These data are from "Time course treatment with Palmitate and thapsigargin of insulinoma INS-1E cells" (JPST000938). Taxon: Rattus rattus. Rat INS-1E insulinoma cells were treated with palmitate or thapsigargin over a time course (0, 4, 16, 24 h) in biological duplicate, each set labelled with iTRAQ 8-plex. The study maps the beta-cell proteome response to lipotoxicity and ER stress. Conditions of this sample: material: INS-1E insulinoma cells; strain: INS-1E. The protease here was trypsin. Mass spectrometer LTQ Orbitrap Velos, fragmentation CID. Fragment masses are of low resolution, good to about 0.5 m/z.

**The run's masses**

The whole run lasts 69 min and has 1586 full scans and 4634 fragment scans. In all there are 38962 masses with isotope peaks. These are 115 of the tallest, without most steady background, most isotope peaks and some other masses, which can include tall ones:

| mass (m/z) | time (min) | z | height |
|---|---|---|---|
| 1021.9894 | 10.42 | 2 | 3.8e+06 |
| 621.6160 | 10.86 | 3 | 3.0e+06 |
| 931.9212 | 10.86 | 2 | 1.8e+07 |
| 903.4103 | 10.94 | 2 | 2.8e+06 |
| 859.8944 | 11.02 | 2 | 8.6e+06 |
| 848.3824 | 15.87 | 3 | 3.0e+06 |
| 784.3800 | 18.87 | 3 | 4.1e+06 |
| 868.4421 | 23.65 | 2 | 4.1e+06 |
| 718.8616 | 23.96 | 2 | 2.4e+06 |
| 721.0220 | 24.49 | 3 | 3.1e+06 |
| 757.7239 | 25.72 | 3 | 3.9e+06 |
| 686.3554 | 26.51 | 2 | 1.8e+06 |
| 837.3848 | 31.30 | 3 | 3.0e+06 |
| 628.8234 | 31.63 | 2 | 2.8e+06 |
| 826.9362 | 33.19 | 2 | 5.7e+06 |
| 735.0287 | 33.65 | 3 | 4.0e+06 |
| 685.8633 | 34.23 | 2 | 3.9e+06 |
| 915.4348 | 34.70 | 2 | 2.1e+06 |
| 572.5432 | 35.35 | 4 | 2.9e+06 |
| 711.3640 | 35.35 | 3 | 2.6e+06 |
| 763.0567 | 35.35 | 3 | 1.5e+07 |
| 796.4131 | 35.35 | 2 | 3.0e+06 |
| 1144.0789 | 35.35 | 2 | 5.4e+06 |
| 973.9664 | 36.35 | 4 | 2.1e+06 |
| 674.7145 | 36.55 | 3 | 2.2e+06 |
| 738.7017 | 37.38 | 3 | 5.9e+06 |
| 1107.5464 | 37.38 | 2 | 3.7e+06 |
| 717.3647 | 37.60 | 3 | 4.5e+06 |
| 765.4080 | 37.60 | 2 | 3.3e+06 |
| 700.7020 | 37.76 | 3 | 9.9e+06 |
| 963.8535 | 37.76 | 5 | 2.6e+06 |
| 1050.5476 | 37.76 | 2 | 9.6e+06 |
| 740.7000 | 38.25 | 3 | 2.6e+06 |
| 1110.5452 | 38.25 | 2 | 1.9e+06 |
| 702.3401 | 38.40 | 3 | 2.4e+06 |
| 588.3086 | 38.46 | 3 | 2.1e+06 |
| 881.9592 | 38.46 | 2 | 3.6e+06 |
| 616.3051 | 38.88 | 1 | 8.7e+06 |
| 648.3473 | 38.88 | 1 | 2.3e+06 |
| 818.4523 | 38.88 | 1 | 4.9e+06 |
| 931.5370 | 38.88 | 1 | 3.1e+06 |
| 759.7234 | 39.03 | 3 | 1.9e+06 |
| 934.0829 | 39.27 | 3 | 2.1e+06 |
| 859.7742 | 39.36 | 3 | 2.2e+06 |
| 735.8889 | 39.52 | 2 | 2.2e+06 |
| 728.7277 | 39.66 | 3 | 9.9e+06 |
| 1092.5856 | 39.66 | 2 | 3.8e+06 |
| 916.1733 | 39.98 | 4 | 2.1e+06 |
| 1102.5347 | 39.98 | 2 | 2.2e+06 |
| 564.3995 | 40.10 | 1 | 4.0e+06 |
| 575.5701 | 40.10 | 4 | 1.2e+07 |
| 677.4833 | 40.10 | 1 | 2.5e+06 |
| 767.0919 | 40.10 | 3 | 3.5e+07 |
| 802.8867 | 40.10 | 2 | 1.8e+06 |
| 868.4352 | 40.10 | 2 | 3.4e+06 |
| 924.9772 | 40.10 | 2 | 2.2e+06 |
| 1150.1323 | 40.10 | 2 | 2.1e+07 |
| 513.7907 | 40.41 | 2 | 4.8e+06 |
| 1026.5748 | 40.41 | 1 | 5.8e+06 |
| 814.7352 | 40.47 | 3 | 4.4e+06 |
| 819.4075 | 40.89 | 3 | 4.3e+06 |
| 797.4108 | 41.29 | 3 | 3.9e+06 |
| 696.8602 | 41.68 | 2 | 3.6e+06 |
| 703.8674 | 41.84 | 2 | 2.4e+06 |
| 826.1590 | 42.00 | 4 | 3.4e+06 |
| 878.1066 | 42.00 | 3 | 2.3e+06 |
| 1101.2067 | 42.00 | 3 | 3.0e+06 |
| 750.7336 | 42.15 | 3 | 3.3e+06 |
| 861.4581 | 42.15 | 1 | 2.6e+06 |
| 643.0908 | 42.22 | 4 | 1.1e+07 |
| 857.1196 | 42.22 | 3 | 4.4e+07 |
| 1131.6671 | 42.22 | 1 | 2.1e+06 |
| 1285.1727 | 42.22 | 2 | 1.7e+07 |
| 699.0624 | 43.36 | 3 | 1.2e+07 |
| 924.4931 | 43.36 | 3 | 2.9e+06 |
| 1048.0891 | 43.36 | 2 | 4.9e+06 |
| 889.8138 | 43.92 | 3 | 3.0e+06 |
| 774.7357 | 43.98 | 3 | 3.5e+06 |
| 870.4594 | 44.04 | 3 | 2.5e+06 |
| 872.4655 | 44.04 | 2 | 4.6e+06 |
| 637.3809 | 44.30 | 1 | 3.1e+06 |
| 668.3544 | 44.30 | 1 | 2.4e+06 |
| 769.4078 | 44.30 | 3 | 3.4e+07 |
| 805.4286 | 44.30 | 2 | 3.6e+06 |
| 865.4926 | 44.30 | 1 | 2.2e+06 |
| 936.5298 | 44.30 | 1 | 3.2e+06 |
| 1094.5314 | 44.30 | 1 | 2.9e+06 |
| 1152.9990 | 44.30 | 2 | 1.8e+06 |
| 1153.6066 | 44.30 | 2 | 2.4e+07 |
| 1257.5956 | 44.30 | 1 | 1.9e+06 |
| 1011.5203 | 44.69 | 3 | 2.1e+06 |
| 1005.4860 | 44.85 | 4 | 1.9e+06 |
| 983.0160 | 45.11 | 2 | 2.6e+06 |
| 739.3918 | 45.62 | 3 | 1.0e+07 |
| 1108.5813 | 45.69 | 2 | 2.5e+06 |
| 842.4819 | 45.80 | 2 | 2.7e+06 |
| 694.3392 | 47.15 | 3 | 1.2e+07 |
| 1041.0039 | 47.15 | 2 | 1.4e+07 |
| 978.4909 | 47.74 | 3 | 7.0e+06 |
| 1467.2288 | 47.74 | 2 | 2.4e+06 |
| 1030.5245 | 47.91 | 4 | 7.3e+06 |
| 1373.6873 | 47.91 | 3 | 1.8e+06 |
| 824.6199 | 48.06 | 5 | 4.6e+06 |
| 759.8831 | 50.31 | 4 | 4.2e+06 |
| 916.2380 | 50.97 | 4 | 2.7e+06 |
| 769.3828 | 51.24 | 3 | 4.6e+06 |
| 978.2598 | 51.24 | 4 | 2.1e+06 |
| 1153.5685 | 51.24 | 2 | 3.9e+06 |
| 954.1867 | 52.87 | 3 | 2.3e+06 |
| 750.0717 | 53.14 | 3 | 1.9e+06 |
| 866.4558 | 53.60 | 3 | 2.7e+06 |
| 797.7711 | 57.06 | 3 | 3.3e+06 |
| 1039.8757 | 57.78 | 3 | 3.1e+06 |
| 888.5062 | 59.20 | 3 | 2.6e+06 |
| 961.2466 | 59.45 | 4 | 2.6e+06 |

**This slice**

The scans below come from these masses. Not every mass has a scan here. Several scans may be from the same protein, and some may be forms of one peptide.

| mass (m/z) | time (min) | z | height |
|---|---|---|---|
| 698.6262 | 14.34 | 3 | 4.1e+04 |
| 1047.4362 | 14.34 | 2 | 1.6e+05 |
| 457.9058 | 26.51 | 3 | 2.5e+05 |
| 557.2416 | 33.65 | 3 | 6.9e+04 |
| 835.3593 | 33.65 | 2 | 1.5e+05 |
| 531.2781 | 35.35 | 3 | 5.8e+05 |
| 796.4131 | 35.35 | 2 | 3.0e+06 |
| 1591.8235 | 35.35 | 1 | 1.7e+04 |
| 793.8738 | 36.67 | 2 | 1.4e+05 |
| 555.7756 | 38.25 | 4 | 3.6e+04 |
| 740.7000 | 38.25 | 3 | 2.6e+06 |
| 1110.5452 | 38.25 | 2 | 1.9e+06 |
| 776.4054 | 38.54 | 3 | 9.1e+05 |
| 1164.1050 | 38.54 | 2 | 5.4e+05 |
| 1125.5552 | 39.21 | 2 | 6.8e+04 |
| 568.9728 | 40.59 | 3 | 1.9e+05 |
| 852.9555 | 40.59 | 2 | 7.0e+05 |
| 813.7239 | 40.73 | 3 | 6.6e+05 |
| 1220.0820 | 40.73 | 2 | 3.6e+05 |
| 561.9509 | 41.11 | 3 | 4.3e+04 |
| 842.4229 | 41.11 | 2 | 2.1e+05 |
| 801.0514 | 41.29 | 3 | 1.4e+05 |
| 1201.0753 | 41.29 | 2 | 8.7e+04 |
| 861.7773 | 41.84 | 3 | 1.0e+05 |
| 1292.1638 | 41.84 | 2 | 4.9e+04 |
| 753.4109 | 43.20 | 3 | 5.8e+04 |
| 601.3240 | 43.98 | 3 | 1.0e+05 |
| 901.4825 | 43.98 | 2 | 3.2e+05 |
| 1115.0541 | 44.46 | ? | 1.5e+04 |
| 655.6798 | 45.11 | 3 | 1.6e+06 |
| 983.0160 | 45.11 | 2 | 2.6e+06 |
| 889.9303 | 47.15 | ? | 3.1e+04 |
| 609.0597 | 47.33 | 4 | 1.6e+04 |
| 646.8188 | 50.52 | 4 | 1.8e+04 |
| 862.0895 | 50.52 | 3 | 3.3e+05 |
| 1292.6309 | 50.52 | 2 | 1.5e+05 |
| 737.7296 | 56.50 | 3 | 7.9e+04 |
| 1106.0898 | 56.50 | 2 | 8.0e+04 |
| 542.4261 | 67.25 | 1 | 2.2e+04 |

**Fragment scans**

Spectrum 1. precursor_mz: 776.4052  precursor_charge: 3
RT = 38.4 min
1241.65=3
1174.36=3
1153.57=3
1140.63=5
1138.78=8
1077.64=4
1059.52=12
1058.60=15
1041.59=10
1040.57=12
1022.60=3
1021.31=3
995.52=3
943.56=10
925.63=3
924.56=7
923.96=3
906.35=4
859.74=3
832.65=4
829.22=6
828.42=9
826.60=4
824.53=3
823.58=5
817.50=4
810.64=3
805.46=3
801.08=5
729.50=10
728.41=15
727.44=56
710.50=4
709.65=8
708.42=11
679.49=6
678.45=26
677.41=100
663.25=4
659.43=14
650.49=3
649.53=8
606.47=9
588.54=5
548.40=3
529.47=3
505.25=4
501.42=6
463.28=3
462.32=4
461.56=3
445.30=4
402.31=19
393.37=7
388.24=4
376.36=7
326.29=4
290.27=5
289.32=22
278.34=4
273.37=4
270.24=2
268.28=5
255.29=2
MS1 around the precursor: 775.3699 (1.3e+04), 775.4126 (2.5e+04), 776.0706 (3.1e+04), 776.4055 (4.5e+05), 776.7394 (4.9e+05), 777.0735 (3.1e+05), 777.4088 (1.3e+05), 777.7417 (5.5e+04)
Matched peaks: 289.32: y2 +NR, 402.31: y3 +L, 501.42: y4 +V, 727.44: y6 +PE, 828.42: y7 +T, 943.56: y8 +D, 1058.60: y9 +D, 376.36: b1 +(+304.21)-A, 606.47: b3 +ET, 677.41: b4 +A, 801.08: b13²⁺, 1040.57: y9-H2O, 659.43: b4-H2O, 678.45: b4+i, 728.41: y6+i, 1041.59: y9-H2O+i, 1059.52: y9+i
Proposed peptide: (+304.21)-AETAPPPTSIDDTPEVLNR
Certainty: very high
Other contenders: none in contention
From: Phosphatidate cytidylyltransferase 2 (Cds2, Q91XU8, Rattus norvegicus)

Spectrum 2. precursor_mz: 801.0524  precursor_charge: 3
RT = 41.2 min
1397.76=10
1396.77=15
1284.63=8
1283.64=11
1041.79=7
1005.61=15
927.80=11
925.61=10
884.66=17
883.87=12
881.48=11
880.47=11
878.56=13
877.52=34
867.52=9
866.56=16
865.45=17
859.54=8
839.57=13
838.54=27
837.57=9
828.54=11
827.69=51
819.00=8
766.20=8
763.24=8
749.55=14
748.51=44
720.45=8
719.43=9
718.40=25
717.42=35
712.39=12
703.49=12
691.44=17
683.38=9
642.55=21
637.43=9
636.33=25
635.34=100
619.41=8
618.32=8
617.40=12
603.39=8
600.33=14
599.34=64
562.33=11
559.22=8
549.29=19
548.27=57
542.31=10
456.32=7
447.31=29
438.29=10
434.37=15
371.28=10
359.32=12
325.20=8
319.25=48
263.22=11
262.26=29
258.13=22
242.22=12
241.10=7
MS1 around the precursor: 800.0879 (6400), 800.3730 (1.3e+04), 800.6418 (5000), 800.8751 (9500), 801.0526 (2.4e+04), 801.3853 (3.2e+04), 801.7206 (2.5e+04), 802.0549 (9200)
Matched peaks: 262.26: y2 +SR, 319.25: y3 +G, 447.31: y4 +Q, 548.27: y5 +T, 635.34: y6 +S, 748.51: y7 +L, 877.52: y8 +E, 1005.61: y9 +Q, 434.37: b1 +(+304.21)-E, 562.33: b2 +Q, 691.44: b3 +E, 838.54: b4 +F, 925.61: b5 +S, 1283.64: b8 +DNE, 642.55: b8²⁺, 1396.77: b9 +L, 763.24: b10²⁺ +Q, 827.69: b11²⁺ +E, 883.87: b12²⁺ +L, 927.80: b13²⁺ +S, 617.40: y6-H2O, 859.54: y8-H2O, 549.29: y5+i, 636.33: y6+i, 749.55: y7+i, 839.57: b4+i, 878.56: y8+i, 1284.63: b8+i, 1397.76: b9+i
Proposed peptide: (+304.21)-EQEFSDNELQELSTQGSR
Certainty: very high
Other contenders: none in contention
From: Clusterin (Clu, P05371, Rattus norvegicus)

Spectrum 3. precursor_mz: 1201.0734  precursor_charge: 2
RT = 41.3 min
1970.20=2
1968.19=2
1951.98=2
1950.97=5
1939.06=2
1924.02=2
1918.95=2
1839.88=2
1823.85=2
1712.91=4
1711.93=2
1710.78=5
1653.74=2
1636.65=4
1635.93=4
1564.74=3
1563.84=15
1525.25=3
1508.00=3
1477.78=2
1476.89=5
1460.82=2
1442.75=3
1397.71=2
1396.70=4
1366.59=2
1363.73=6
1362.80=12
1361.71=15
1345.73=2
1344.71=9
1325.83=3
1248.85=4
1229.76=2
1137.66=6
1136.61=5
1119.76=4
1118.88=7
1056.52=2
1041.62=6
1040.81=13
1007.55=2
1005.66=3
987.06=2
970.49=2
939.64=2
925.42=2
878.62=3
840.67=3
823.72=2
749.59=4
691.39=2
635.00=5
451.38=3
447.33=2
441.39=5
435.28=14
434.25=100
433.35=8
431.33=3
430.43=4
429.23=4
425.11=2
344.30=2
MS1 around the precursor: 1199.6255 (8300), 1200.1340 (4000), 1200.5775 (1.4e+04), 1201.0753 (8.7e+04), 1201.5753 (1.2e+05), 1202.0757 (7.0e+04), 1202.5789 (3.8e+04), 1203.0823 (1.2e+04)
Same neutral mass as scan 2, at another charge and at about the same time. Recurring here: scan 2's b1, b3, b5, b9, y4 and y9.
Matched peaks: 447.33: y4, 1005.66: y9, 1361.71: y12 +NEL, 1476.89: y13 +D, 1563.84: y14 +S, 1710.78: y15 +F, 1839.88: y16 +E, 434.25: b1 +(+304.21)-E, 691.39: b3 +QE, 925.42: b5 +FS, 1040.81: b6 +D, 1396.70: b9 +NEL, 1653.74: b11 +QE, 429.23: y4-H2O, 1229.76: y11-H2O, 1344.71: y12-NH3, 1950.97: y17-NH3, 1136.61: b7-H2O, 1137.66: b7-NH3, 1635.93: b11-H2O, 1636.65: b11-NH3, 435.28: b1+i, 1041.62: b6+i, 1345.73: y12-NH3+i, 1362.80: y12+i, 1397.71: b9+i, 1477.78: y13+i, 1564.74: y14+i, 1711.93: y15+i, 1951.98: y17-NH3+i
Proposed peptide: (+304.21)-EQEFSDNELQELSTQGSR
Certainty: very high
Other contenders: none in contention
From: Clusterin (Clu, P05371, Rattus norvegicus)

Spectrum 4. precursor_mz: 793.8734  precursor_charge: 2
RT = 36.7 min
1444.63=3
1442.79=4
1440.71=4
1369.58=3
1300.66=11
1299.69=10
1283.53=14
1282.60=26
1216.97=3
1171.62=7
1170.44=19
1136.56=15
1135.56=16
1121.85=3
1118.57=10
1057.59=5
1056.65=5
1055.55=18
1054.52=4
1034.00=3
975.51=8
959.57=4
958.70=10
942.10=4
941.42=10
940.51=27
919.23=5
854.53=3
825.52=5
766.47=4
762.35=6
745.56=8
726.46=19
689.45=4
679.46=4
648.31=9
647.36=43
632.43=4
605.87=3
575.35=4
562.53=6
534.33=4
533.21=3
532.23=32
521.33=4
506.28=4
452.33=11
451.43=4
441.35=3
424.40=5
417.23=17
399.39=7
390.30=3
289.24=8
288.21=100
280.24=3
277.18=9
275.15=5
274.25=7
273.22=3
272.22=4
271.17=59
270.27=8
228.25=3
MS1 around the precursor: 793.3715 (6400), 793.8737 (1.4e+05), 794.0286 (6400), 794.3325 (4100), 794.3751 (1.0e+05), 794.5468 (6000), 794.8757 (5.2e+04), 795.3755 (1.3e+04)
Matched peaks: 288.21: y2 +LR, 417.23: y3 +E, 532.23: y4 +D, 647.36: y5 +D, 762.35: y6 +D, 975.51: y8 +NV, 1135.56: y9 +C(+57.02), 452.33: b1 +(+304.21)-F, 726.46: b3 +C(+57.02)N, 825.52: b4 +V, 940.51: b5 +D, 1055.55: b6 +D, 1170.44: b7 +D, 1299.69: b8 +E, 270.27: y2-H2O, 271.17: y2-NH3, 1118.57: y9-NH3, 1282.60: b8-NH3, 424.40: a1, 533.21: y4+i, 648.31: y5+i, 941.42: b5+i, 1056.65: b6+i, 1136.56: y9+i, 1171.62: b7+i, 1283.53: b8-NH3+i
Proposed peptide: (+304.21)-FC(+57.02)NVDDDELR
Certainty: very high
Other contenders: none in contention
From: Cullin-associated NEDD8-dissociated protein 1 (Cand1, P97536, Rattus norvegicus)

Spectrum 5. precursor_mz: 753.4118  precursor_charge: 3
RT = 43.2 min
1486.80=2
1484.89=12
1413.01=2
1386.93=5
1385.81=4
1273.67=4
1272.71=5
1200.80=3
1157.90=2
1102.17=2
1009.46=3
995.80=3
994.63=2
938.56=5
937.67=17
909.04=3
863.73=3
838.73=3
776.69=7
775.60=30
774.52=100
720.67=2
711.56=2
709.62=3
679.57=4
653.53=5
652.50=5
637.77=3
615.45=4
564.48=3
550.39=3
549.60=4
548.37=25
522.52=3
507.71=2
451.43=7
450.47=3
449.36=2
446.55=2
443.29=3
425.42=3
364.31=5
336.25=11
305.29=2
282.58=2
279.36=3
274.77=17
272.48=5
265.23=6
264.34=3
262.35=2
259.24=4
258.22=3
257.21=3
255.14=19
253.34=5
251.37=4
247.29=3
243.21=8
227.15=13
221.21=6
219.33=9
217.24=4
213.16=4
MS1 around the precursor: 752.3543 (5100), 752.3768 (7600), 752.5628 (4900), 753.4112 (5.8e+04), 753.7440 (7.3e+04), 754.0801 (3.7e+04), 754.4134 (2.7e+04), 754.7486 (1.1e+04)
Matched peaks: 451.43: y1 +K(+304.21), 548.37: y2 +P, 274.77: y2²⁺, 774.52: y4 +PE, 255.14: b2²⁺ +(+304.21)-GM(+15.99), 937.67: b6, 994.63: b7 +G, 1272.71: b9 +YD, 1385.81: b10 +L, 1484.89: b11 +V, 652.50: y9-H2O²⁺, 775.60: y4+i, 938.56: b6+i, 1273.67: b9+i
Proposed peptide: (+304.21)-GM(+15.99)DTLVGYDLVPEPK(+304.21)
Certainty: very high
Other contenders: none in contention
From: Cytochrome c oxidase subunit 5A, mitochondrial (Cox5a, P11240, Rattus norvegicus) (or a close relative)

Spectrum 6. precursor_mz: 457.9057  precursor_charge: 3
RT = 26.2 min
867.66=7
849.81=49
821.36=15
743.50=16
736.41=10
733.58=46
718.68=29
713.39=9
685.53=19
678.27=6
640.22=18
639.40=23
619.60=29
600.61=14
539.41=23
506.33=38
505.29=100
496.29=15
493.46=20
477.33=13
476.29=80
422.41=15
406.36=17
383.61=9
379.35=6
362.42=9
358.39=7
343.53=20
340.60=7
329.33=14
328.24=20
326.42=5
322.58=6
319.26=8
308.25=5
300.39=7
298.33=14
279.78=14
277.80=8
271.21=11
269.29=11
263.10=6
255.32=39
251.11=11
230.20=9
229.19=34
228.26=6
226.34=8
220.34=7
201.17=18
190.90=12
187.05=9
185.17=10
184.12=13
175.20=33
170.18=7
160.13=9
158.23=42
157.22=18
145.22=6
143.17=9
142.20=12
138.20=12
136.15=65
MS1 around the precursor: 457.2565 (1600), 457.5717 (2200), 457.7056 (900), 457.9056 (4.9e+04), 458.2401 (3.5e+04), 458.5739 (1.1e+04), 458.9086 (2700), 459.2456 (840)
Matched peaks: none
Proposed peptide: no peptide assigned

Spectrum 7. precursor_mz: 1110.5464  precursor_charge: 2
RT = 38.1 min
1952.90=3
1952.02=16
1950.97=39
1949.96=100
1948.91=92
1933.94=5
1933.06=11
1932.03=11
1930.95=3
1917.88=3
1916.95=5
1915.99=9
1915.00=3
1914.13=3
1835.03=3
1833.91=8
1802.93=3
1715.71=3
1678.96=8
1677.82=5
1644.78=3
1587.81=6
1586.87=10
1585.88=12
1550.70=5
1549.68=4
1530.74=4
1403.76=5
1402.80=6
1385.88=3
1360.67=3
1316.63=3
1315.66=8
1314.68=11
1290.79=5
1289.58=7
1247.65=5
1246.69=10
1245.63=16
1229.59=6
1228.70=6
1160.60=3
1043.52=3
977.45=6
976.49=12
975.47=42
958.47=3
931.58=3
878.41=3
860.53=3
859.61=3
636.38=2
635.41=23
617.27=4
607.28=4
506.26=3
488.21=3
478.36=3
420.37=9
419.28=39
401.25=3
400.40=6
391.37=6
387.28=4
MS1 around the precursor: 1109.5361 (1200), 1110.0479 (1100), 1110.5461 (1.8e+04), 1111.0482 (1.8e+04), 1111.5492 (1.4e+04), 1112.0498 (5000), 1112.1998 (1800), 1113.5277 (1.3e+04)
Matched peaks: 387.28: y3 +DPR, 931.58: y8, 1245.63: y11 +QGE, 1360.67: y12 +D, 1585.88: y14 +PQ, 419.28: b1 +(+304.21)-N, 506.26: b2 +S, 635.41: b3 +E, 860.53: b5 +PQ, 975.47: b6 +D, 1160.60: b8 +QG, 1289.58: b9 +E, 1402.80: b10 +L, 1549.68: b11 +F, 1677.82: b12 +Q, 1833.91: b14 +GV, 1948.91: b15 +D, 1043.52: y9-NH3, 1228.70: y11-NH3, 488.21: b2-H2O, 617.27: b3-H2O, 958.47: b6-NH3, 1930.95: b15-H2O, 1932.03: b15-NH3, 391.37: a1, 478.36: a2, 607.28: a3, 420.37: b1+i, 636.38: b3+i, 976.49: b6+i, 1246.69: y11+i, 1403.76: b10+i, 1586.87: y14+i, 1835.03: b14+i, 1933.06: b15-NH3+i, 1949.96: b15+i
Proposed peptide: (+304.21)-NSEPQDQGELFQGVDPR
Certainty: very high
Other contenders: none in contention
From: Neurosecretory protein VGF (Vgf, P20156, Rattus norvegicus)

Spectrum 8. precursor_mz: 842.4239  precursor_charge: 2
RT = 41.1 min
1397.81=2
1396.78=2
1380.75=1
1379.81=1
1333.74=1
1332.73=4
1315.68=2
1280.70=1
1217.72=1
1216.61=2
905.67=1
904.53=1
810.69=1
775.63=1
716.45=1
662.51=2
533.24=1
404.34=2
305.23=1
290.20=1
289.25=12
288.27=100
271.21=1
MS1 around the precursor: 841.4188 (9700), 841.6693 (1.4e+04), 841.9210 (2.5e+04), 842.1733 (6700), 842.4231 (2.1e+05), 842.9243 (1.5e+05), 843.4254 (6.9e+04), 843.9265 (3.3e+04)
Matched peaks: 288.27: y2 +IR, 404.34: b1 +(+304.21)-V, 1396.78: b9, 1397.81: b9+i
Proposed peptide: (+304.21)-VEELEM(+15.99)TEDIR
Certainty: very high
Other contenders: none in contention
From: Golgi apparatus protein 1 (Glg1, Q62638, Rattus norvegicus)

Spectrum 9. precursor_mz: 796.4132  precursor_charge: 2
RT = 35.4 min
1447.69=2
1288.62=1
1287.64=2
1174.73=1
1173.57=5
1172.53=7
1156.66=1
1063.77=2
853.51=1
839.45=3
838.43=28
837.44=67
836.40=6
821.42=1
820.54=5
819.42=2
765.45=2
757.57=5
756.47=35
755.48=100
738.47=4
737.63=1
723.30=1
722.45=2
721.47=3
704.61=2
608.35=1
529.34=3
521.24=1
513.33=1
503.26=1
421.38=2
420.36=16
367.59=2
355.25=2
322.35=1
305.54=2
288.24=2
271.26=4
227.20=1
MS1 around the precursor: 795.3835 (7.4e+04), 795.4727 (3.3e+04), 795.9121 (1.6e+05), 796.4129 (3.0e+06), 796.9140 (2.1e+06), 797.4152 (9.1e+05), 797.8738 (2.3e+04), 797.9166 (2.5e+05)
Matched peaks: 288.24: y2 +LR, 529.34: y4 +QL, 755.48: y6 +PE, 1172.53: y10, 420.36: b1 +(+304.21)-D, 608.35: b3 +TS, 722.45: b4 +N, 837.44: b5 +D, 271.26: y2-NH3, 738.47: y6-NH3, 819.42: b5-H2O, 820.54: b5-NH3, 1287.64: b9-NH3, 421.38: b1+i, 723.30: b4+i, 756.47: y6+i, 821.42: b5-NH3+i, 838.43: b5+i, 1288.62: b9-NH3+i
Proposed peptide: (+304.21)-DTSNDPEQLLR
Certainty: very high
Other contenders: none in contention
From: ubiquitinyl hydrolase 1 (Otulin, B0BMY6, Rattus norvegicus)

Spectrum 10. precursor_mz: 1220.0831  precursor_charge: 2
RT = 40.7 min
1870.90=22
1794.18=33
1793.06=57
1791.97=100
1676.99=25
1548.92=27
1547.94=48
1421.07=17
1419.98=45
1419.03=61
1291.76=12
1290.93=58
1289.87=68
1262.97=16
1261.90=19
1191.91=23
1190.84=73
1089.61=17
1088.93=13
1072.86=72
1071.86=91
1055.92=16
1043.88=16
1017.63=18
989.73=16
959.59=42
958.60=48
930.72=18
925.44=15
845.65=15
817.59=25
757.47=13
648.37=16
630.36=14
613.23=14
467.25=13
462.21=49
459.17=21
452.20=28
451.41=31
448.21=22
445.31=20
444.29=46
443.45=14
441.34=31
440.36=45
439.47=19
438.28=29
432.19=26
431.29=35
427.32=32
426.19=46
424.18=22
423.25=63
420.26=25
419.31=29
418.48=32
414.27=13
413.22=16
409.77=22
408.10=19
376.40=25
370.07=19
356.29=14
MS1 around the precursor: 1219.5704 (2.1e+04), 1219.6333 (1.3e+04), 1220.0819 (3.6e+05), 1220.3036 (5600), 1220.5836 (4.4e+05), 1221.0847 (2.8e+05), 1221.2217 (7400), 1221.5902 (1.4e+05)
Matched peaks: 462.21: y5, 648.37: y7 +GE, 376.40: b1 +(+304.21)-A, 845.65: b5, 958.60: b6 +L, 1071.86: b7 +L, 1289.87: b9 +FA, 1547.94: b11 +EE, 1676.99: b12 +E, 1791.97: b13 +D, 989.73: b15²⁺ +GE, 444.29: y5-H2O, 630.36: y7-H2O, 757.47: b4-NH3, 817.59: a5, 930.72: a6, 1190.84: a8, 1261.90: a9, 1072.86: b7+i, 1290.93: b9+i, 1548.92: b11+i, 1793.06: b13+i
Proposed peptide: (+304.21)-ARQNALLFAEEEDGEAGAED
Certainty: very high
Other contenders: none in contention
From: Neurosecretory protein VGF (Vgf, P20156, Rattus norvegicus)

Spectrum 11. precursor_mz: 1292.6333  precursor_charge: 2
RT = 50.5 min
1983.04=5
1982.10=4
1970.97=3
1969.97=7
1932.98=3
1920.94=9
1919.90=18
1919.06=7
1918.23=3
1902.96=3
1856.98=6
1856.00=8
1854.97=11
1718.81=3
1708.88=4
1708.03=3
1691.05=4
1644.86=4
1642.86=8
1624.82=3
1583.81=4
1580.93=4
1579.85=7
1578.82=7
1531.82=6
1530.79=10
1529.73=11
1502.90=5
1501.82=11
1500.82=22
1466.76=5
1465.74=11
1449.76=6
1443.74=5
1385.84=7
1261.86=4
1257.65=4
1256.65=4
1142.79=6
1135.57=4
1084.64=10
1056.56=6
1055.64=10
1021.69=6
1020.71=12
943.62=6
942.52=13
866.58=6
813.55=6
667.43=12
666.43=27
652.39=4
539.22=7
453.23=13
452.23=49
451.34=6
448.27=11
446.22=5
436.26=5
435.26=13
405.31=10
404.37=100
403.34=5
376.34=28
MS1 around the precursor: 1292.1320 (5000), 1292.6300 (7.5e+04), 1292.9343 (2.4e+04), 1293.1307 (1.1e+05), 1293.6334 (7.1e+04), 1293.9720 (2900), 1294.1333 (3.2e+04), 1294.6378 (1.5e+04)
Matched peaks: 452.23: y3 +YNR, 539.22: y4 +S, 652.39: y5 +L, 866.58: y7 +TL, 1084.64: y9 +M(+15.99)A, 1529.73: y13, 1642.86: y14 +L, 1919.06: y16 +FE, 404.37: b1 +(+304.21)-V, 666.43: b3 +FD, 813.55: b4 +F, 942.52: b5 +E, 1055.64: b6 +L, 1142.79: b7 +S, 1256.65: b8 +N, 1385.84: b9 +E, 1500.82: b10 +D, 1718.81: b12 +M(+15.99)A, 1932.98: b14 +TL, 435.26: y3-NH3, 1624.82: y14-H2O, 376.34: a1, 405.31: b1+i, 436.26: y3-NH3+i, 453.23: y3+i, 667.43: b3+i, 943.62: b5+i, 1056.56: b6+i, 1257.65: b8+i, 1501.82: b10+i, 1530.79: y13+i
Proposed peptide: (+304.21)-VFDFELSNEDM(+15.99)ATLLSYNR
Certainty: very high
Other contenders: none in contention
From: Aldo-keto reductase family 1 member B1 (Akr1b1, P07943, Rattus norvegicus)

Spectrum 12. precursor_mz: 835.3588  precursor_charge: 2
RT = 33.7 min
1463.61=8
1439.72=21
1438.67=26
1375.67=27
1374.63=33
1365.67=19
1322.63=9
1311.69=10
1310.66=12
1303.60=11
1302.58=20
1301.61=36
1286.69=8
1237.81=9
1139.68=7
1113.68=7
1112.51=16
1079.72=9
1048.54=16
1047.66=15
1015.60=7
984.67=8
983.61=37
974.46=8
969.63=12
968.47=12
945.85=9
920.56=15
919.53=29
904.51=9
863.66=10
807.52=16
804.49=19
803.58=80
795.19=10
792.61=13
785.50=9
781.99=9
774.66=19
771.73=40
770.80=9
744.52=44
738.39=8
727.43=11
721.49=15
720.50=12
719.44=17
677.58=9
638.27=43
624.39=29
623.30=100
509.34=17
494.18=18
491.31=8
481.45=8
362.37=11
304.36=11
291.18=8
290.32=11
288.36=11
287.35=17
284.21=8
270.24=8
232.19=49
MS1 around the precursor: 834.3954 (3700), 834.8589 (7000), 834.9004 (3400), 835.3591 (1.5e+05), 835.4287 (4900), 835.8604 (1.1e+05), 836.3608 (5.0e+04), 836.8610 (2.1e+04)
Matched peaks: 232.19: y2 +GR, 494.18: y4 +FD, 623.30: y5 +E, 738.39: y6 +D, 362.37: b1 +(+304.21)-G, 509.34: b2 +F, 638.27: b3 +E, 785.50: b4 +M(+15.99), 1438.67: b9, 491.31: b2-H2O, 481.45: a2, 624.39: y5+i, 1439.72: b9+i
Proposed peptide: (+304.21)-GFEM(+15.99)M(+15.99)DEFDGR
Certainty: high
Other contenders: none in contention
From: Tight junction protein 2 (Tjp2, A0ABK0LFN1, Rattus norvegicus)

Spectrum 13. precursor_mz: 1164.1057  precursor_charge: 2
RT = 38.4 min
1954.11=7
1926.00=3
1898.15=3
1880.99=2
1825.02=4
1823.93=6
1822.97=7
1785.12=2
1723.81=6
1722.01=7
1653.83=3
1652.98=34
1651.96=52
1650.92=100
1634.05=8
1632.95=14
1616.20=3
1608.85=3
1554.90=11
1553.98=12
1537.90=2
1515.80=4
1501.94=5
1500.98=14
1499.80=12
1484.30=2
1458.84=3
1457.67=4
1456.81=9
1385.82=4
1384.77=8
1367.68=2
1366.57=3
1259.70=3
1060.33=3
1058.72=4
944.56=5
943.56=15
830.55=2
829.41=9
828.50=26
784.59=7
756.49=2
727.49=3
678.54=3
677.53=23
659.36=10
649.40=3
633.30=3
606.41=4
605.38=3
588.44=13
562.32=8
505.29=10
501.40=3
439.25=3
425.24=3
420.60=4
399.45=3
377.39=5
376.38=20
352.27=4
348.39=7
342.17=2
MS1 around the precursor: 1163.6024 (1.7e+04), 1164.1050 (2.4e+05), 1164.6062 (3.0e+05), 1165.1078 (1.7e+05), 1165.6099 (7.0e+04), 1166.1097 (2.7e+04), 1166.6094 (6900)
Same neutral mass as scan 1, at another charge and at about the same time. Recurring here: that scan's b1, b3, b4, y4, y6, y7, y8 and y9.
Matched peaks: 501.40: y4, 727.49: y6 +PE, 828.50: y7 +T, 943.56: y8 +D, 1058.72: y9 +D, 1456.81: y13, 1553.98: y14 +P, 1650.92: y15 +P, 1722.01: y16 +A, 1822.97: y17 +T, 376.38: b1 +(+304.21)-A, 505.29: b2 +E, 606.41: b3 +T, 677.53: b4 +A, 1384.77: b11, 1499.80: b12 +D, 1926.00: b16, 1632.95: y15-H2O, 588.44: b3-H2O, 659.36: b4-H2O, 756.49: b5-H2O, 348.39: a1, 649.40: a4, 377.39: b1+i, 678.54: b4+i, 829.41: y7+i, 944.56: y8+i, 1385.82: b11+i, 1457.67: y13+i, 1500.98: b12+i, 1554.90: y14+i, 1634.05: y15-H2O+i, 1651.96: y15+i, 1823.93: y17+i
Proposed peptide: (+304.21)-AETAPPPTSIDDTPEVLNR
Certainty: very high
Other contenders: none in contention
From: Phosphatidate cytidylyltransferase 2 (Cds2, Q91XU8, Rattus norvegicus)

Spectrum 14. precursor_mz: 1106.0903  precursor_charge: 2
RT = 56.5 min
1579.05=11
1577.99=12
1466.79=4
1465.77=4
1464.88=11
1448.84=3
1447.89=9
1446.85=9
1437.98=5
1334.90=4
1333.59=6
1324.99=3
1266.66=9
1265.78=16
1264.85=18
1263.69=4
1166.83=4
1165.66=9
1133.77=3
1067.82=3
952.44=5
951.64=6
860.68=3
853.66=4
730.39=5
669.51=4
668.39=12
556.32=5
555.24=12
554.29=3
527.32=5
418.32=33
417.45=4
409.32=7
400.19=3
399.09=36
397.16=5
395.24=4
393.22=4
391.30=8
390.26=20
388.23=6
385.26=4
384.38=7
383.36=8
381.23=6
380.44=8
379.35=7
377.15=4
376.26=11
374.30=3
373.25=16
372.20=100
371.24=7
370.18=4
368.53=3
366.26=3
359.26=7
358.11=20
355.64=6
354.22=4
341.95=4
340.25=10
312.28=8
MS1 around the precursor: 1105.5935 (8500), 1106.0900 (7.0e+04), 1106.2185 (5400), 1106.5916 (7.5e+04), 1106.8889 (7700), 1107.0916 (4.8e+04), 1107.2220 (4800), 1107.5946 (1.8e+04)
Matched peaks: 376.26: y3 +VEE, 418.32: b1 +(+304.21)-L, 555.24: b2 +H, 668.39: b3 +L, 951.64: b6 +PAD, 1165.66: b8 +DV, 1264.85: b9 +V, 1464.88: b11 +SI, 1577.99: b12 +I, 358.11: y3-H2O, 730.39: y6-NH3, 390.26: a1, 527.32: a2, 1446.85: b11-H2O or y13, 359.26: y3-H2O+i, 377.15: y3+i, 556.32: b2+i, 669.51: b3+i, 1166.83: b8+i, 1265.78: b9+i, 1465.77: b11+i, 1579.05: b12+i
Proposed peptide: (+304.21)-LHLPADDVVSIIEEVEE
Certainty: very high
Other contenders: none in contention
From: Neurosecretory protein VGF (Vgf, P20156, Rattus norvegicus)

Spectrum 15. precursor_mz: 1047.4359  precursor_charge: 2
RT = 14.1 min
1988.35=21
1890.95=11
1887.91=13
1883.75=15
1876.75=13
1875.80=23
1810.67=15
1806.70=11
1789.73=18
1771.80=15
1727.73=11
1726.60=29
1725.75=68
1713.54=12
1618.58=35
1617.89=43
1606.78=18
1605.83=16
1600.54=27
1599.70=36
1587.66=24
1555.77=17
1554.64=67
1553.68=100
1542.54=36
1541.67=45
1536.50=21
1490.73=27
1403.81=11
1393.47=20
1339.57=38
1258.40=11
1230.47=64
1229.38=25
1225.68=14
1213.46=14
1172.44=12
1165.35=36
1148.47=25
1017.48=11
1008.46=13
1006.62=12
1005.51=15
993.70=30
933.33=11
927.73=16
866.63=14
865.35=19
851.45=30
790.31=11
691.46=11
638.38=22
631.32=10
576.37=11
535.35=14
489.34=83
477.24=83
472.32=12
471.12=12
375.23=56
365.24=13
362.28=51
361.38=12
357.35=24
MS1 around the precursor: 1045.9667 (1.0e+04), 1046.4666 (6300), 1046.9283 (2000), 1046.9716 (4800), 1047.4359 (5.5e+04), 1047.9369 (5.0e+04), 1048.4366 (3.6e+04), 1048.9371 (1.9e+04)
Matched peaks: 375.23: y3 +TVR, 489.34: y4 +N, 691.46: y6 +SD, 851.45: y7 +C(+57.02), 535.35: y9²⁺ +M(+15.99)A, 1229.38: y10 +C(+57.02), 1617.89: y13 +C(+57.02)VE, 362.28: b1 +(+304.21)-G, 477.24: b2 +D, 865.35: b5 +C(+57.02)VE, 1172.44: b7 +C(+57.02)M(+15.99), 1403.81: b9 +AC(+57.02), 1490.73: b10 +S, 1605.83: b11 +D, 357.35: y3-H2O, 472.32: y4-NH3, 1225.68: b8-H2O, 1587.66: b11-H2O, 1606.78: b11+i
Proposed peptide: (+304.21)-GDC(+57.02)VEC(+57.02)M(+15.99)AC(+57.02)SDNTVR
Certainty: very high
Other contenders: none in contention
From: Mannose-6-phosphate isomerase (Mpi, Q68FX1, Rattus norvegicus)

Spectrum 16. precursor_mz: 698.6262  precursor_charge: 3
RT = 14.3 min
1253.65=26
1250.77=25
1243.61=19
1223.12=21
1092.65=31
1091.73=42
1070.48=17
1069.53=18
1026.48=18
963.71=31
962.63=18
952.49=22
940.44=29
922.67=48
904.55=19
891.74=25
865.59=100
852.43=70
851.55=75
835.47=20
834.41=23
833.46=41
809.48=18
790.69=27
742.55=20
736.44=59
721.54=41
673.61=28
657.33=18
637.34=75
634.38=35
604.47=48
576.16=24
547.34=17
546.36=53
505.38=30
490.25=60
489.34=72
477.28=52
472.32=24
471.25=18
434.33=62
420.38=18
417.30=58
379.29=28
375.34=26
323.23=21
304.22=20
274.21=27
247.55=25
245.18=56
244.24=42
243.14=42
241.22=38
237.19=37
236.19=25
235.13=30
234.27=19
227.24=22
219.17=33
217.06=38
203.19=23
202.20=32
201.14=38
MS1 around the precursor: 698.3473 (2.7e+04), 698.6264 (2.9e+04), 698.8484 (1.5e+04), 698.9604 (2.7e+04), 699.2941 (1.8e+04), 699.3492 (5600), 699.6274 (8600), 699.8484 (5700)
Same neutral mass as scan 15, at another charge and at about the same time. The peaks in common include scan 15's b2, b5, y3, y4 and y7.
Matched peaks: 274.21: y2 +VR, 375.34: y3 +T, 489.34: y4 +N, 604.47: y5 +D, 851.55: y7 +C(+57.02)S, 922.67: y8 +A, 1069.53: y9 +M(+15.99), 809.48: y13²⁺, 477.28: b2 +(+304.21)-GD, 637.34: b3 +C(+57.02), 736.44: b4 +V, 865.59: b5 +E, 1243.61: b8 +C(+57.02)M(+15.99)A, 472.32: y4-NH3, 904.55: y8-H2O
Proposed peptide: (+304.21)-GDC(+57.02)VEC(+57.02)M(+15.99)AC(+57.02)SDNTVR
Certainty: very high
Other contenders: none in contention
From: Mannose-6-phosphate isomerase (Mpi, Q68FX1, Rattus norvegicus)

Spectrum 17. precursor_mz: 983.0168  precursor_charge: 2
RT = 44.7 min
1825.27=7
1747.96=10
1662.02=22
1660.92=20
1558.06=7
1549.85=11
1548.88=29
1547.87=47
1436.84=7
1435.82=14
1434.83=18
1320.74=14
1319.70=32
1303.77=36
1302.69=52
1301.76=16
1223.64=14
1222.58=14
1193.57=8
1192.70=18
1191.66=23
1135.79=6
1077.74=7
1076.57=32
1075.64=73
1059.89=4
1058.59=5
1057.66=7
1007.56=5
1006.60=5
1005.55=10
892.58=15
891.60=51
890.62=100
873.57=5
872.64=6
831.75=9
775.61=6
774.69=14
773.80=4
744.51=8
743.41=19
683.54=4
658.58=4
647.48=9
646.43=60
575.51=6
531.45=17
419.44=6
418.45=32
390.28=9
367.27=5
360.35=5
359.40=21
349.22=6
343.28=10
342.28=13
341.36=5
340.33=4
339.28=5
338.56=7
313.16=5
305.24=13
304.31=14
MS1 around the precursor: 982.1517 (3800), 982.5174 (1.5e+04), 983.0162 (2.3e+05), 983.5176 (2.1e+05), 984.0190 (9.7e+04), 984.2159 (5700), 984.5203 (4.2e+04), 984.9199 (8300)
Matched peaks: 359.40: y3 +LAR, 575.51: y5 +SE, 743.41: y7 +PA, 890.62: y8 +F, 1005.55: y9 +D, 1191.66: y11 +GE, 1319.70: y12 +Q, 1434.83: y13 +D, 1547.87: y14 +L, 418.45: b1 +(+304.21)-I, 531.45: b2 +L, 831.75: b5 +DQG, 1075.64: b7 +ED, 1222.58: b8 +F, 341.36: y3-H2O, 342.28: y3-NH3, 872.64: y8-H2O, 1057.66: b7-H2O, 390.28: a1, 646.43: y6 or b3, 774.69: b4 or y14²⁺, 1301.76: b9-H2O or y12-H2O, 1302.69: b9-NH3 or y12-NH3, 360.35: y3+i, 419.44: b1+i, 744.51: y7+i, 891.60: y8+i, 1006.60: y9+i, 1076.57: b7+i, 1192.70: y11+i, 1320.74: y12+i, 1435.82: y13+i, 1548.88: y14+i
Proposed peptide: (+304.21)-ILDQGEDFPASELAR
Certainty: very high
Other contenders: none in contention
From: Endoplasmic reticulum resident protein 29 (Erp29, P52555, Rattus norvegicus)

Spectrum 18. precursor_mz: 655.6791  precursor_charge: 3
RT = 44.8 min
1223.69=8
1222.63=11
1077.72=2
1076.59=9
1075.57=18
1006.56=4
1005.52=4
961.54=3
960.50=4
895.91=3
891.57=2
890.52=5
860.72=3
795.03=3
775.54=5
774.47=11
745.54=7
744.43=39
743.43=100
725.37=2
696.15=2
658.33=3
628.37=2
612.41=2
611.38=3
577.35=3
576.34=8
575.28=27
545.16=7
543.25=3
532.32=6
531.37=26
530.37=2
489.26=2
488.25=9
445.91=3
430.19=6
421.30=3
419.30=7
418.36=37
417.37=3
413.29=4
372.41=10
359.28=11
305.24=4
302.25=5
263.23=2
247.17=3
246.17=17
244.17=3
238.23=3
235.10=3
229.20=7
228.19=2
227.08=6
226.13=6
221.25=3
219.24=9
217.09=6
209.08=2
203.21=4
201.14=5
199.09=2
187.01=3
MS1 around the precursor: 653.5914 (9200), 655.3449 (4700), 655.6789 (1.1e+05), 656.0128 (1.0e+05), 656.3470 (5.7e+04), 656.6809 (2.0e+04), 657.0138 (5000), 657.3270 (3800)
Same neutral mass as scan 17, at another charge and at about the same time. The peaks in common include scan 17's b2, b7, b8, y3, y5, y7, y8 and y9.
Matched peaks: 246.17: y2 +AR, 359.28: y3 +L, 488.25: y4 +E, 575.28: y5 +S, 743.43: y7 +PA, 372.41: y7²⁺, 890.52: y8 +F, 445.91: y8²⁺, 1005.52: y9 +D, 418.36: b1 +(+304.21)-I, 531.37: b2 +L, 960.50: b6, 1075.57: b7 +D, 1222.63: b8 +F, 725.37: y7-H2O, 774.47: b4 or y14²⁺, 419.30: b1+i, 489.26: y4+i, 532.32: b2+i, 576.34: y5+i, 744.43: y7+i, 891.57: y8+i, 961.54: b6+i, 1076.59: b7+i, 1223.69: b8+i
Proposed peptide: (+304.21)-ILDQGEDFPASELAR
Certainty: very high
Other contenders: none in contention
From: Endoplasmic reticulum resident protein 29 (Erp29, P52555, Rattus norvegicus)

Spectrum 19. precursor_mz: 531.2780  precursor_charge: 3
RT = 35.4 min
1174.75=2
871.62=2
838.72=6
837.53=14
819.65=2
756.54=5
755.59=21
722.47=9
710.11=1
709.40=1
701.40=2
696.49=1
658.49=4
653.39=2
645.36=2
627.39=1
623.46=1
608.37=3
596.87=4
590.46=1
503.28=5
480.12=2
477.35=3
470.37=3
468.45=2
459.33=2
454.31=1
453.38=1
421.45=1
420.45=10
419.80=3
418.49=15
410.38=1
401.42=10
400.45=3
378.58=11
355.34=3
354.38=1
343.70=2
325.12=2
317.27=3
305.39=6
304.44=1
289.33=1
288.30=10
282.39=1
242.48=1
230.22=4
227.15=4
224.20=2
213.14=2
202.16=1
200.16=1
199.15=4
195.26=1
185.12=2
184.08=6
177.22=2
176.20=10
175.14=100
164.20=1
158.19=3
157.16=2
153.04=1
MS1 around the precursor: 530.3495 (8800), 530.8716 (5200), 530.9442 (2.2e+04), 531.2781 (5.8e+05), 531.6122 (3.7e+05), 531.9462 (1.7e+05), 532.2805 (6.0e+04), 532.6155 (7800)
Same neutral mass as scan 9, at another charge and at about the same time. Recurring here: scan 9's b1, b3, b4, b5, y2 and y6.
Matched peaks: 175.14: y1 +R, 288.30: y2 +L, 401.42: y3 +L, 658.49: y5 +EQ, 755.59: y6 +P, 378.58: y6²⁺, 420.45: b1 +(+304.21)-D, 608.37: b3 +TS, 722.47: b4 +N, 837.53: b5 +D, 158.19: y1-NH3, 503.28: b2-H2O, 421.45: b1+i, 756.54: y6+i, 838.72: b5+i
Proposed peptide: (+304.21)-DTSNDPEQLLR
Certainty: very high
Other contenders: none in contention
From: ubiquitinyl hydrolase 1 (Otulin, B0BMY6, Rattus norvegicus)

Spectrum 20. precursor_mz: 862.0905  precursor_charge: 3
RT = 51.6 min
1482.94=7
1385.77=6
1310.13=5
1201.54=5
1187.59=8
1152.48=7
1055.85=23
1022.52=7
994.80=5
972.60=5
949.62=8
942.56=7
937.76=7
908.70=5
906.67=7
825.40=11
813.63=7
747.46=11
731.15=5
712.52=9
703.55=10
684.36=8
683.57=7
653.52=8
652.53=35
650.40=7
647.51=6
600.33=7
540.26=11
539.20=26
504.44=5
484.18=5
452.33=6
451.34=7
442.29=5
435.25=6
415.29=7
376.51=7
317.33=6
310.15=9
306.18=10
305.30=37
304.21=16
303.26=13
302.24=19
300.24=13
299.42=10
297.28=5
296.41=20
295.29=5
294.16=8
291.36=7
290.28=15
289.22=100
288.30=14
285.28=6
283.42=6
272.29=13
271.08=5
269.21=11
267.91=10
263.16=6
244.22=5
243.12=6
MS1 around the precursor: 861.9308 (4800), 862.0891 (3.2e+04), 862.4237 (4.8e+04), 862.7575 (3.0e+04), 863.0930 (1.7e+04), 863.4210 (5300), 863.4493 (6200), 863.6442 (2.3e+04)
Same neutral mass as scan 11, in a different charge state. Recurring here: scan 11's b4, b5, b6, b9, y4 and y5.
Matched peaks: 289.22: y2 +NR, 539.20: y4 +SY, 652.53: y5 +L, 937.76: y8 +ATL, 600.33: y10²⁺ +DM(+15.99), 813.63: b4, 942.56: b5 +E, 1055.85: b6 +L, 1385.77: b9 +SNE, 272.29: y2-NH3, 435.25: y3-NH3, 747.46: y6-H2O, 684.36: b9-H2O²⁺, 376.51: a1, 540.26: y4+i, 653.52: y5+i
Proposed peptide: (+304.21)-VFDFELSNEDM(+15.99)ATLLSYNR
Certainty: very high
Other contenders: none in contention
From: Aldo-keto reductase family 1 member B1 (Akr1b1, P07943, Rattus norvegicus)

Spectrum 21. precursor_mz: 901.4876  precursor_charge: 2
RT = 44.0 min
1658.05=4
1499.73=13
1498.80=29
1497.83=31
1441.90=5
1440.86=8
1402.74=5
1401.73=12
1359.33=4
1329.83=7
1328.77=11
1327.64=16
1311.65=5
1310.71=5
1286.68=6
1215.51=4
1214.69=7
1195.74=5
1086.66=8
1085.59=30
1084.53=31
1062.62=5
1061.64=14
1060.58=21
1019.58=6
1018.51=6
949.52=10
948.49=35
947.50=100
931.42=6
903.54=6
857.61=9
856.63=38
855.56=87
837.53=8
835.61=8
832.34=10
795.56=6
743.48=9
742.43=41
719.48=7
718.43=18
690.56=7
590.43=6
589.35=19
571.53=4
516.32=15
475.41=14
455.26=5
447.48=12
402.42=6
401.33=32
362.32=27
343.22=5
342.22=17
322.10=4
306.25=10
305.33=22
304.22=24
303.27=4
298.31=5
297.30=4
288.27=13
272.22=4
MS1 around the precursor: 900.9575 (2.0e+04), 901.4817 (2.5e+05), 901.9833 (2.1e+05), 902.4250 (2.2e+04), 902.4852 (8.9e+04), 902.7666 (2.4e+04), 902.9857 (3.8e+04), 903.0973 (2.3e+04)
Matched peaks: 288.27: y2 +LR, 401.33: y3 +L, 516.32: y4 +D, 742.43: y6 +PE, 855.56: y7 +L, 1084.53: y10 +GGD, 1327.64: y12 +NE, 1440.86: y13 +I, 362.32: b1 +(+304.21)-G, 475.41: b2 +I, 589.35: b3 +N, 718.43: b4 +E, 832.34: b6 +GG, 947.50: b7 +D, 1060.58: b8 +L, 1286.68: b10 +PE, 1401.73: b11 +D, 837.53: y7-H2O, 1195.74: y11-H2O, 1310.71: y12-NH3, 1497.83: b12-NH3, 447.48: a2, 690.56: a4, 402.42: y3+i, 590.43: b3+i, 719.48: b4+i, 743.48: y6+i, 856.63: y7+i, 948.49: b7+i, 1061.64: b8+i, 1311.65: y12-NH3+i, 1328.77: y12+i, 1402.74: b11+i, 1441.90: y13+i, 1498.80: b12-NH3+i
Proposed peptide: (+304.21)-GINEGGDLPEDLLR
Certainty: high
Other contenders: none in contention
From: Cytohesin-2 (Cyth2, P63035, Rattus norvegicus)

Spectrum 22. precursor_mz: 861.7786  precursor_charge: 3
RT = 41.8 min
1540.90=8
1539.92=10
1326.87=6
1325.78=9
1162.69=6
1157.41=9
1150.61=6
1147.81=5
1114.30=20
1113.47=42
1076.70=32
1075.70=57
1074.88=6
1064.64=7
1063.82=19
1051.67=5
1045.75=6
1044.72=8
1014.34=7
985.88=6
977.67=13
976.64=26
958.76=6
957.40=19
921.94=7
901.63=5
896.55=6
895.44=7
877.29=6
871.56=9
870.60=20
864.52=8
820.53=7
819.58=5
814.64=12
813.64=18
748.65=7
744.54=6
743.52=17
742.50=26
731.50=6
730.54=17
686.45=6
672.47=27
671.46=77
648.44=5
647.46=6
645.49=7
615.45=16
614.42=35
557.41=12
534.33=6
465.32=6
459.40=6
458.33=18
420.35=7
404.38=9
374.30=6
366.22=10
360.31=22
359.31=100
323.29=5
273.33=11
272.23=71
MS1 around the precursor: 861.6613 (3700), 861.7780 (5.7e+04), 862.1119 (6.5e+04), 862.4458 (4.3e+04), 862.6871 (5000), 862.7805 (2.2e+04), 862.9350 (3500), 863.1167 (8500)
Matched peaks: 272.23: y2 +PR, 359.31: y3 +S, 458.33: y4 +V, 557.41: y5 +V, 614.42: y6 +G, 671.46: y7 +G, 742.50: y8 +A, 813.64: y9 +A, 870.60: y10 +G, 1044.72: y12 +SS, 404.38: b1 +(+304.21)-V, 648.44: b3 +ED, 976.64: b6 +NTL, 1075.70: b7 +V, 1162.69: b8 +S, 1325.78: b9 +Y, 1539.92: b11 +DV, 1063.82: b19²⁺, 1113.47: b20²⁺ +V, 1147.81: b21-H2O²⁺, 957.40: b16²⁺ or y11, 360.31: y3+i, 459.40: y4+i, 615.45: y6+i, 672.47: y7+i, 814.64: y9+i, 871.56: y10+i, 977.67: b6+i, 1045.75: y12+i, 1076.70: b7+i, 1326.87: b9+i, 1540.90: b11+i
Proposed peptide: (+304.21)-VEDNTLVSYDVSSGAAGGVVSPR
Certainty: very high
Other contenders: none in contention
From: StAR-related lipid transfer protein 3 (Stard3, A0A9K3Y7H2, Rattus norvegicus)

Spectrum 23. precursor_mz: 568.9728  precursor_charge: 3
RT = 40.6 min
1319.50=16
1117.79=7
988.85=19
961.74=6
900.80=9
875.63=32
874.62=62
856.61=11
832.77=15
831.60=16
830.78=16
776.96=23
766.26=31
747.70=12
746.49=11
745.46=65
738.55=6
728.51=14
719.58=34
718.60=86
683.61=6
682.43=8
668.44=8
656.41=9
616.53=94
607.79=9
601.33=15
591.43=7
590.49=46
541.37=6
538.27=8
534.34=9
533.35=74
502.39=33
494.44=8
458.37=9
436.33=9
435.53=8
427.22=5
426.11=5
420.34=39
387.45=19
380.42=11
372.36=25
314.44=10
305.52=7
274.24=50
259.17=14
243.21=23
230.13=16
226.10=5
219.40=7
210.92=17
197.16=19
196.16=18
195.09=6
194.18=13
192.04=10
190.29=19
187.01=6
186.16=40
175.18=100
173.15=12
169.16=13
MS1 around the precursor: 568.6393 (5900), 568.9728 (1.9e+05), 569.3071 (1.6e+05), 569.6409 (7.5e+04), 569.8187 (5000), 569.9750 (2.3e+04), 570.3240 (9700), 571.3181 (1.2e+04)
Matched peaks: 175.18: y1 +R, 274.24: y2 +V, 387.45: y3 +L, 194.18: y3²⁺, 502.39: y4 +D, 616.53: y5 +N, 745.46: y6 +E, 874.62: y7 +E, 494.44: y8²⁺ +I, 420.34: b1 +(+304.21)-D, 210.92: b1²⁺, 533.35: b2 +L, 590.49: b3 +G, 718.60: b4 +Q, 831.60: b5 +I, 766.26: b11²⁺, 534.34: b2+i, 591.43: b3+i, 719.58: b4+i, 746.49: y6+i, 875.63: y7+i
Proposed peptide: (+304.21)-DLGQIEENDLVR
Certainty: very high
Other contenders: none in contention
From: Disco-interacting protein 2 homolog B (Dip2b, A0ABK0M0J6, Rattus norvegicus)

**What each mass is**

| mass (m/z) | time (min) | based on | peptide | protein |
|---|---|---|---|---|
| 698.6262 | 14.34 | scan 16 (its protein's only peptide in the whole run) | (+304.21)-GDC(+57.02)VEC(+57.02)M(+15.99)AC(+57.02)SDNTVR | Mpi (rests on one peptide) |
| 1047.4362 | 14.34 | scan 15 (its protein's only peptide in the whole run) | (+304.21)-GDC(+57.02)VEC(+57.02)M(+15.99)AC(+57.02)SDNTVR | Mpi (rests on one peptide) |
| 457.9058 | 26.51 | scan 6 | unlabelled | - |
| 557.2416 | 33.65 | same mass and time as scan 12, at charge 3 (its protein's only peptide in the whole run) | (+304.21)-GFEM(+15.99)M(+15.99)DEFDGR | Tjp2 (rests on one peptide) |
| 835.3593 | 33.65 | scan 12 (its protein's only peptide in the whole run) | (+304.21)-GFEM(+15.99)M(+15.99)DEFDGR | Tjp2 (rests on one peptide) |
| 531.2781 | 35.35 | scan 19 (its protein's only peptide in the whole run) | (+304.21)-DTSNDPEQLLR | Otulin (rests on one peptide) |
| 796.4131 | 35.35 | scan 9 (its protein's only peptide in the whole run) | (+304.21)-DTSNDPEQLLR | Otulin (rests on one peptide) |
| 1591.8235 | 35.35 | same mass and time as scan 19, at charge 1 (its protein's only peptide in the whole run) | (+304.21)-DTSNDPEQLLR | Otulin (rests on one peptide) |
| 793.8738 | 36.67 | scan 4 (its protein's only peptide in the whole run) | (+304.21)-FC(+57.02)NVDDDELR | Cand1 (rests on one peptide) |
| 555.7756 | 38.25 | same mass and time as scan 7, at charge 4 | (+304.21)-NSEPQDQGELFQGVDPR | Vgf |
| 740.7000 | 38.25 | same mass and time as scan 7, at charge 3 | (+304.21)-NSEPQDQGELFQGVDPR | Vgf |
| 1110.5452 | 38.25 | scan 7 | (+304.21)-NSEPQDQGELFQGVDPR | Vgf |
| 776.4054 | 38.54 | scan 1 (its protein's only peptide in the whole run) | (+304.21)-AETAPPPTSIDDTPEVLNR | Cds2 (rests on one peptide) |
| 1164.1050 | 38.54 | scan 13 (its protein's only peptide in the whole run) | (+304.21)-AETAPPPTSIDDTPEVLNR | Cds2 (rests on one peptide) |
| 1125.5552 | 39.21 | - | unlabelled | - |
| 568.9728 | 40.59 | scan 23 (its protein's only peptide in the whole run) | (+304.21)-DLGQIEENDLVR | Dip2b (rests on one peptide) |
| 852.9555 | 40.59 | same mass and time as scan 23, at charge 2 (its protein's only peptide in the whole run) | (+304.21)-DLGQIEENDLVR | Dip2b (rests on one peptide) |
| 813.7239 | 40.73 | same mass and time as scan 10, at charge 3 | (+304.21)-ARQNALLFAEEEDGEAGAED | Vgf |
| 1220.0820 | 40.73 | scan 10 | (+304.21)-ARQNALLFAEEEDGEAGAED | Vgf |
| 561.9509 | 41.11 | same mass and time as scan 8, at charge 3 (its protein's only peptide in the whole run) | (+304.21)-VEELEM(+15.99)TEDIR | Glg1 (rests on one peptide) |
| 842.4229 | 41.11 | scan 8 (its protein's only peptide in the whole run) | (+304.21)-VEELEM(+15.99)TEDIR | Glg1 (rests on one peptide) |
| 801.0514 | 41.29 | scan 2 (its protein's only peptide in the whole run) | (+304.21)-EQEFSDNELQELSTQGSR | Clu (rests on one peptide) |
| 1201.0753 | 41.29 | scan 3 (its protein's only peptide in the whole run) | (+304.21)-EQEFSDNELQELSTQGSR | Clu (rests on one peptide) |
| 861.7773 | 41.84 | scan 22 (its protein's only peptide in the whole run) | (+304.21)-VEDNTLVSYDVSSGAAGGVVSPR | Stard3 (rests on one peptide) |
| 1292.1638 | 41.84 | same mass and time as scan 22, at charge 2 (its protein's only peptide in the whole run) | (+304.21)-VEDNTLVSYDVSSGAAGGVVSPR | Stard3 (rests on one peptide) |
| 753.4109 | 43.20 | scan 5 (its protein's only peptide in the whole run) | (+304.21)-GM(+15.99)DTLVGYDLVPEPK(+304.21) | Cox5a (or a close relative) (rests on one peptide) |
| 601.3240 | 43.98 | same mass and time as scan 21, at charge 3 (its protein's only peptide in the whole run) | (+304.21)-GINEGGDLPEDLLR | Cyth2 (rests on one peptide) |
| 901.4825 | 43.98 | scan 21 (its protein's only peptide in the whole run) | (+304.21)-GINEGGDLPEDLLR | Cyth2 (rests on one peptide) |
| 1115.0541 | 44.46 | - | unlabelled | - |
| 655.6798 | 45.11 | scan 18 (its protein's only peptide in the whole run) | (+304.21)-ILDQGEDFPASELAR | Erp29 (rests on one peptide) |
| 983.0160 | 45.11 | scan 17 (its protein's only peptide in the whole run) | (+304.21)-ILDQGEDFPASELAR | Erp29 (rests on one peptide) |
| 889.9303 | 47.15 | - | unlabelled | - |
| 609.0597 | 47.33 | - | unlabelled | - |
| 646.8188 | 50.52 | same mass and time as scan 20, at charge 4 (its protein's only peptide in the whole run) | (+304.21)-VFDFELSNEDM(+15.99)ATLLSYNR | Akr1b1 (rests on one peptide) |
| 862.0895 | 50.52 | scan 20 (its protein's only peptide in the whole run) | (+304.21)-VFDFELSNEDM(+15.99)ATLLSYNR | Akr1b1 (rests on one peptide) |
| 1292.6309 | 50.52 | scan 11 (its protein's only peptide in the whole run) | (+304.21)-VFDFELSNEDM(+15.99)ATLLSYNR | Akr1b1 (rests on one peptide) |
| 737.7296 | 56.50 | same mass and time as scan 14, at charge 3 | (+304.21)-LHLPADDVVSIIEEVEE | Vgf |
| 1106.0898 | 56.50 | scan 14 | (+304.21)-LHLPADDVVSIIEEVEE | Vgf |
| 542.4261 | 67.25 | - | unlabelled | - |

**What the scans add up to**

- Scans 7, 10 and 14: 3 peptides of Neurosecretory protein VGF (Vgf, P20156, Rattus norvegicus). These scans cover residues 65-81, 401-420 and 466-482 of its 617 residues.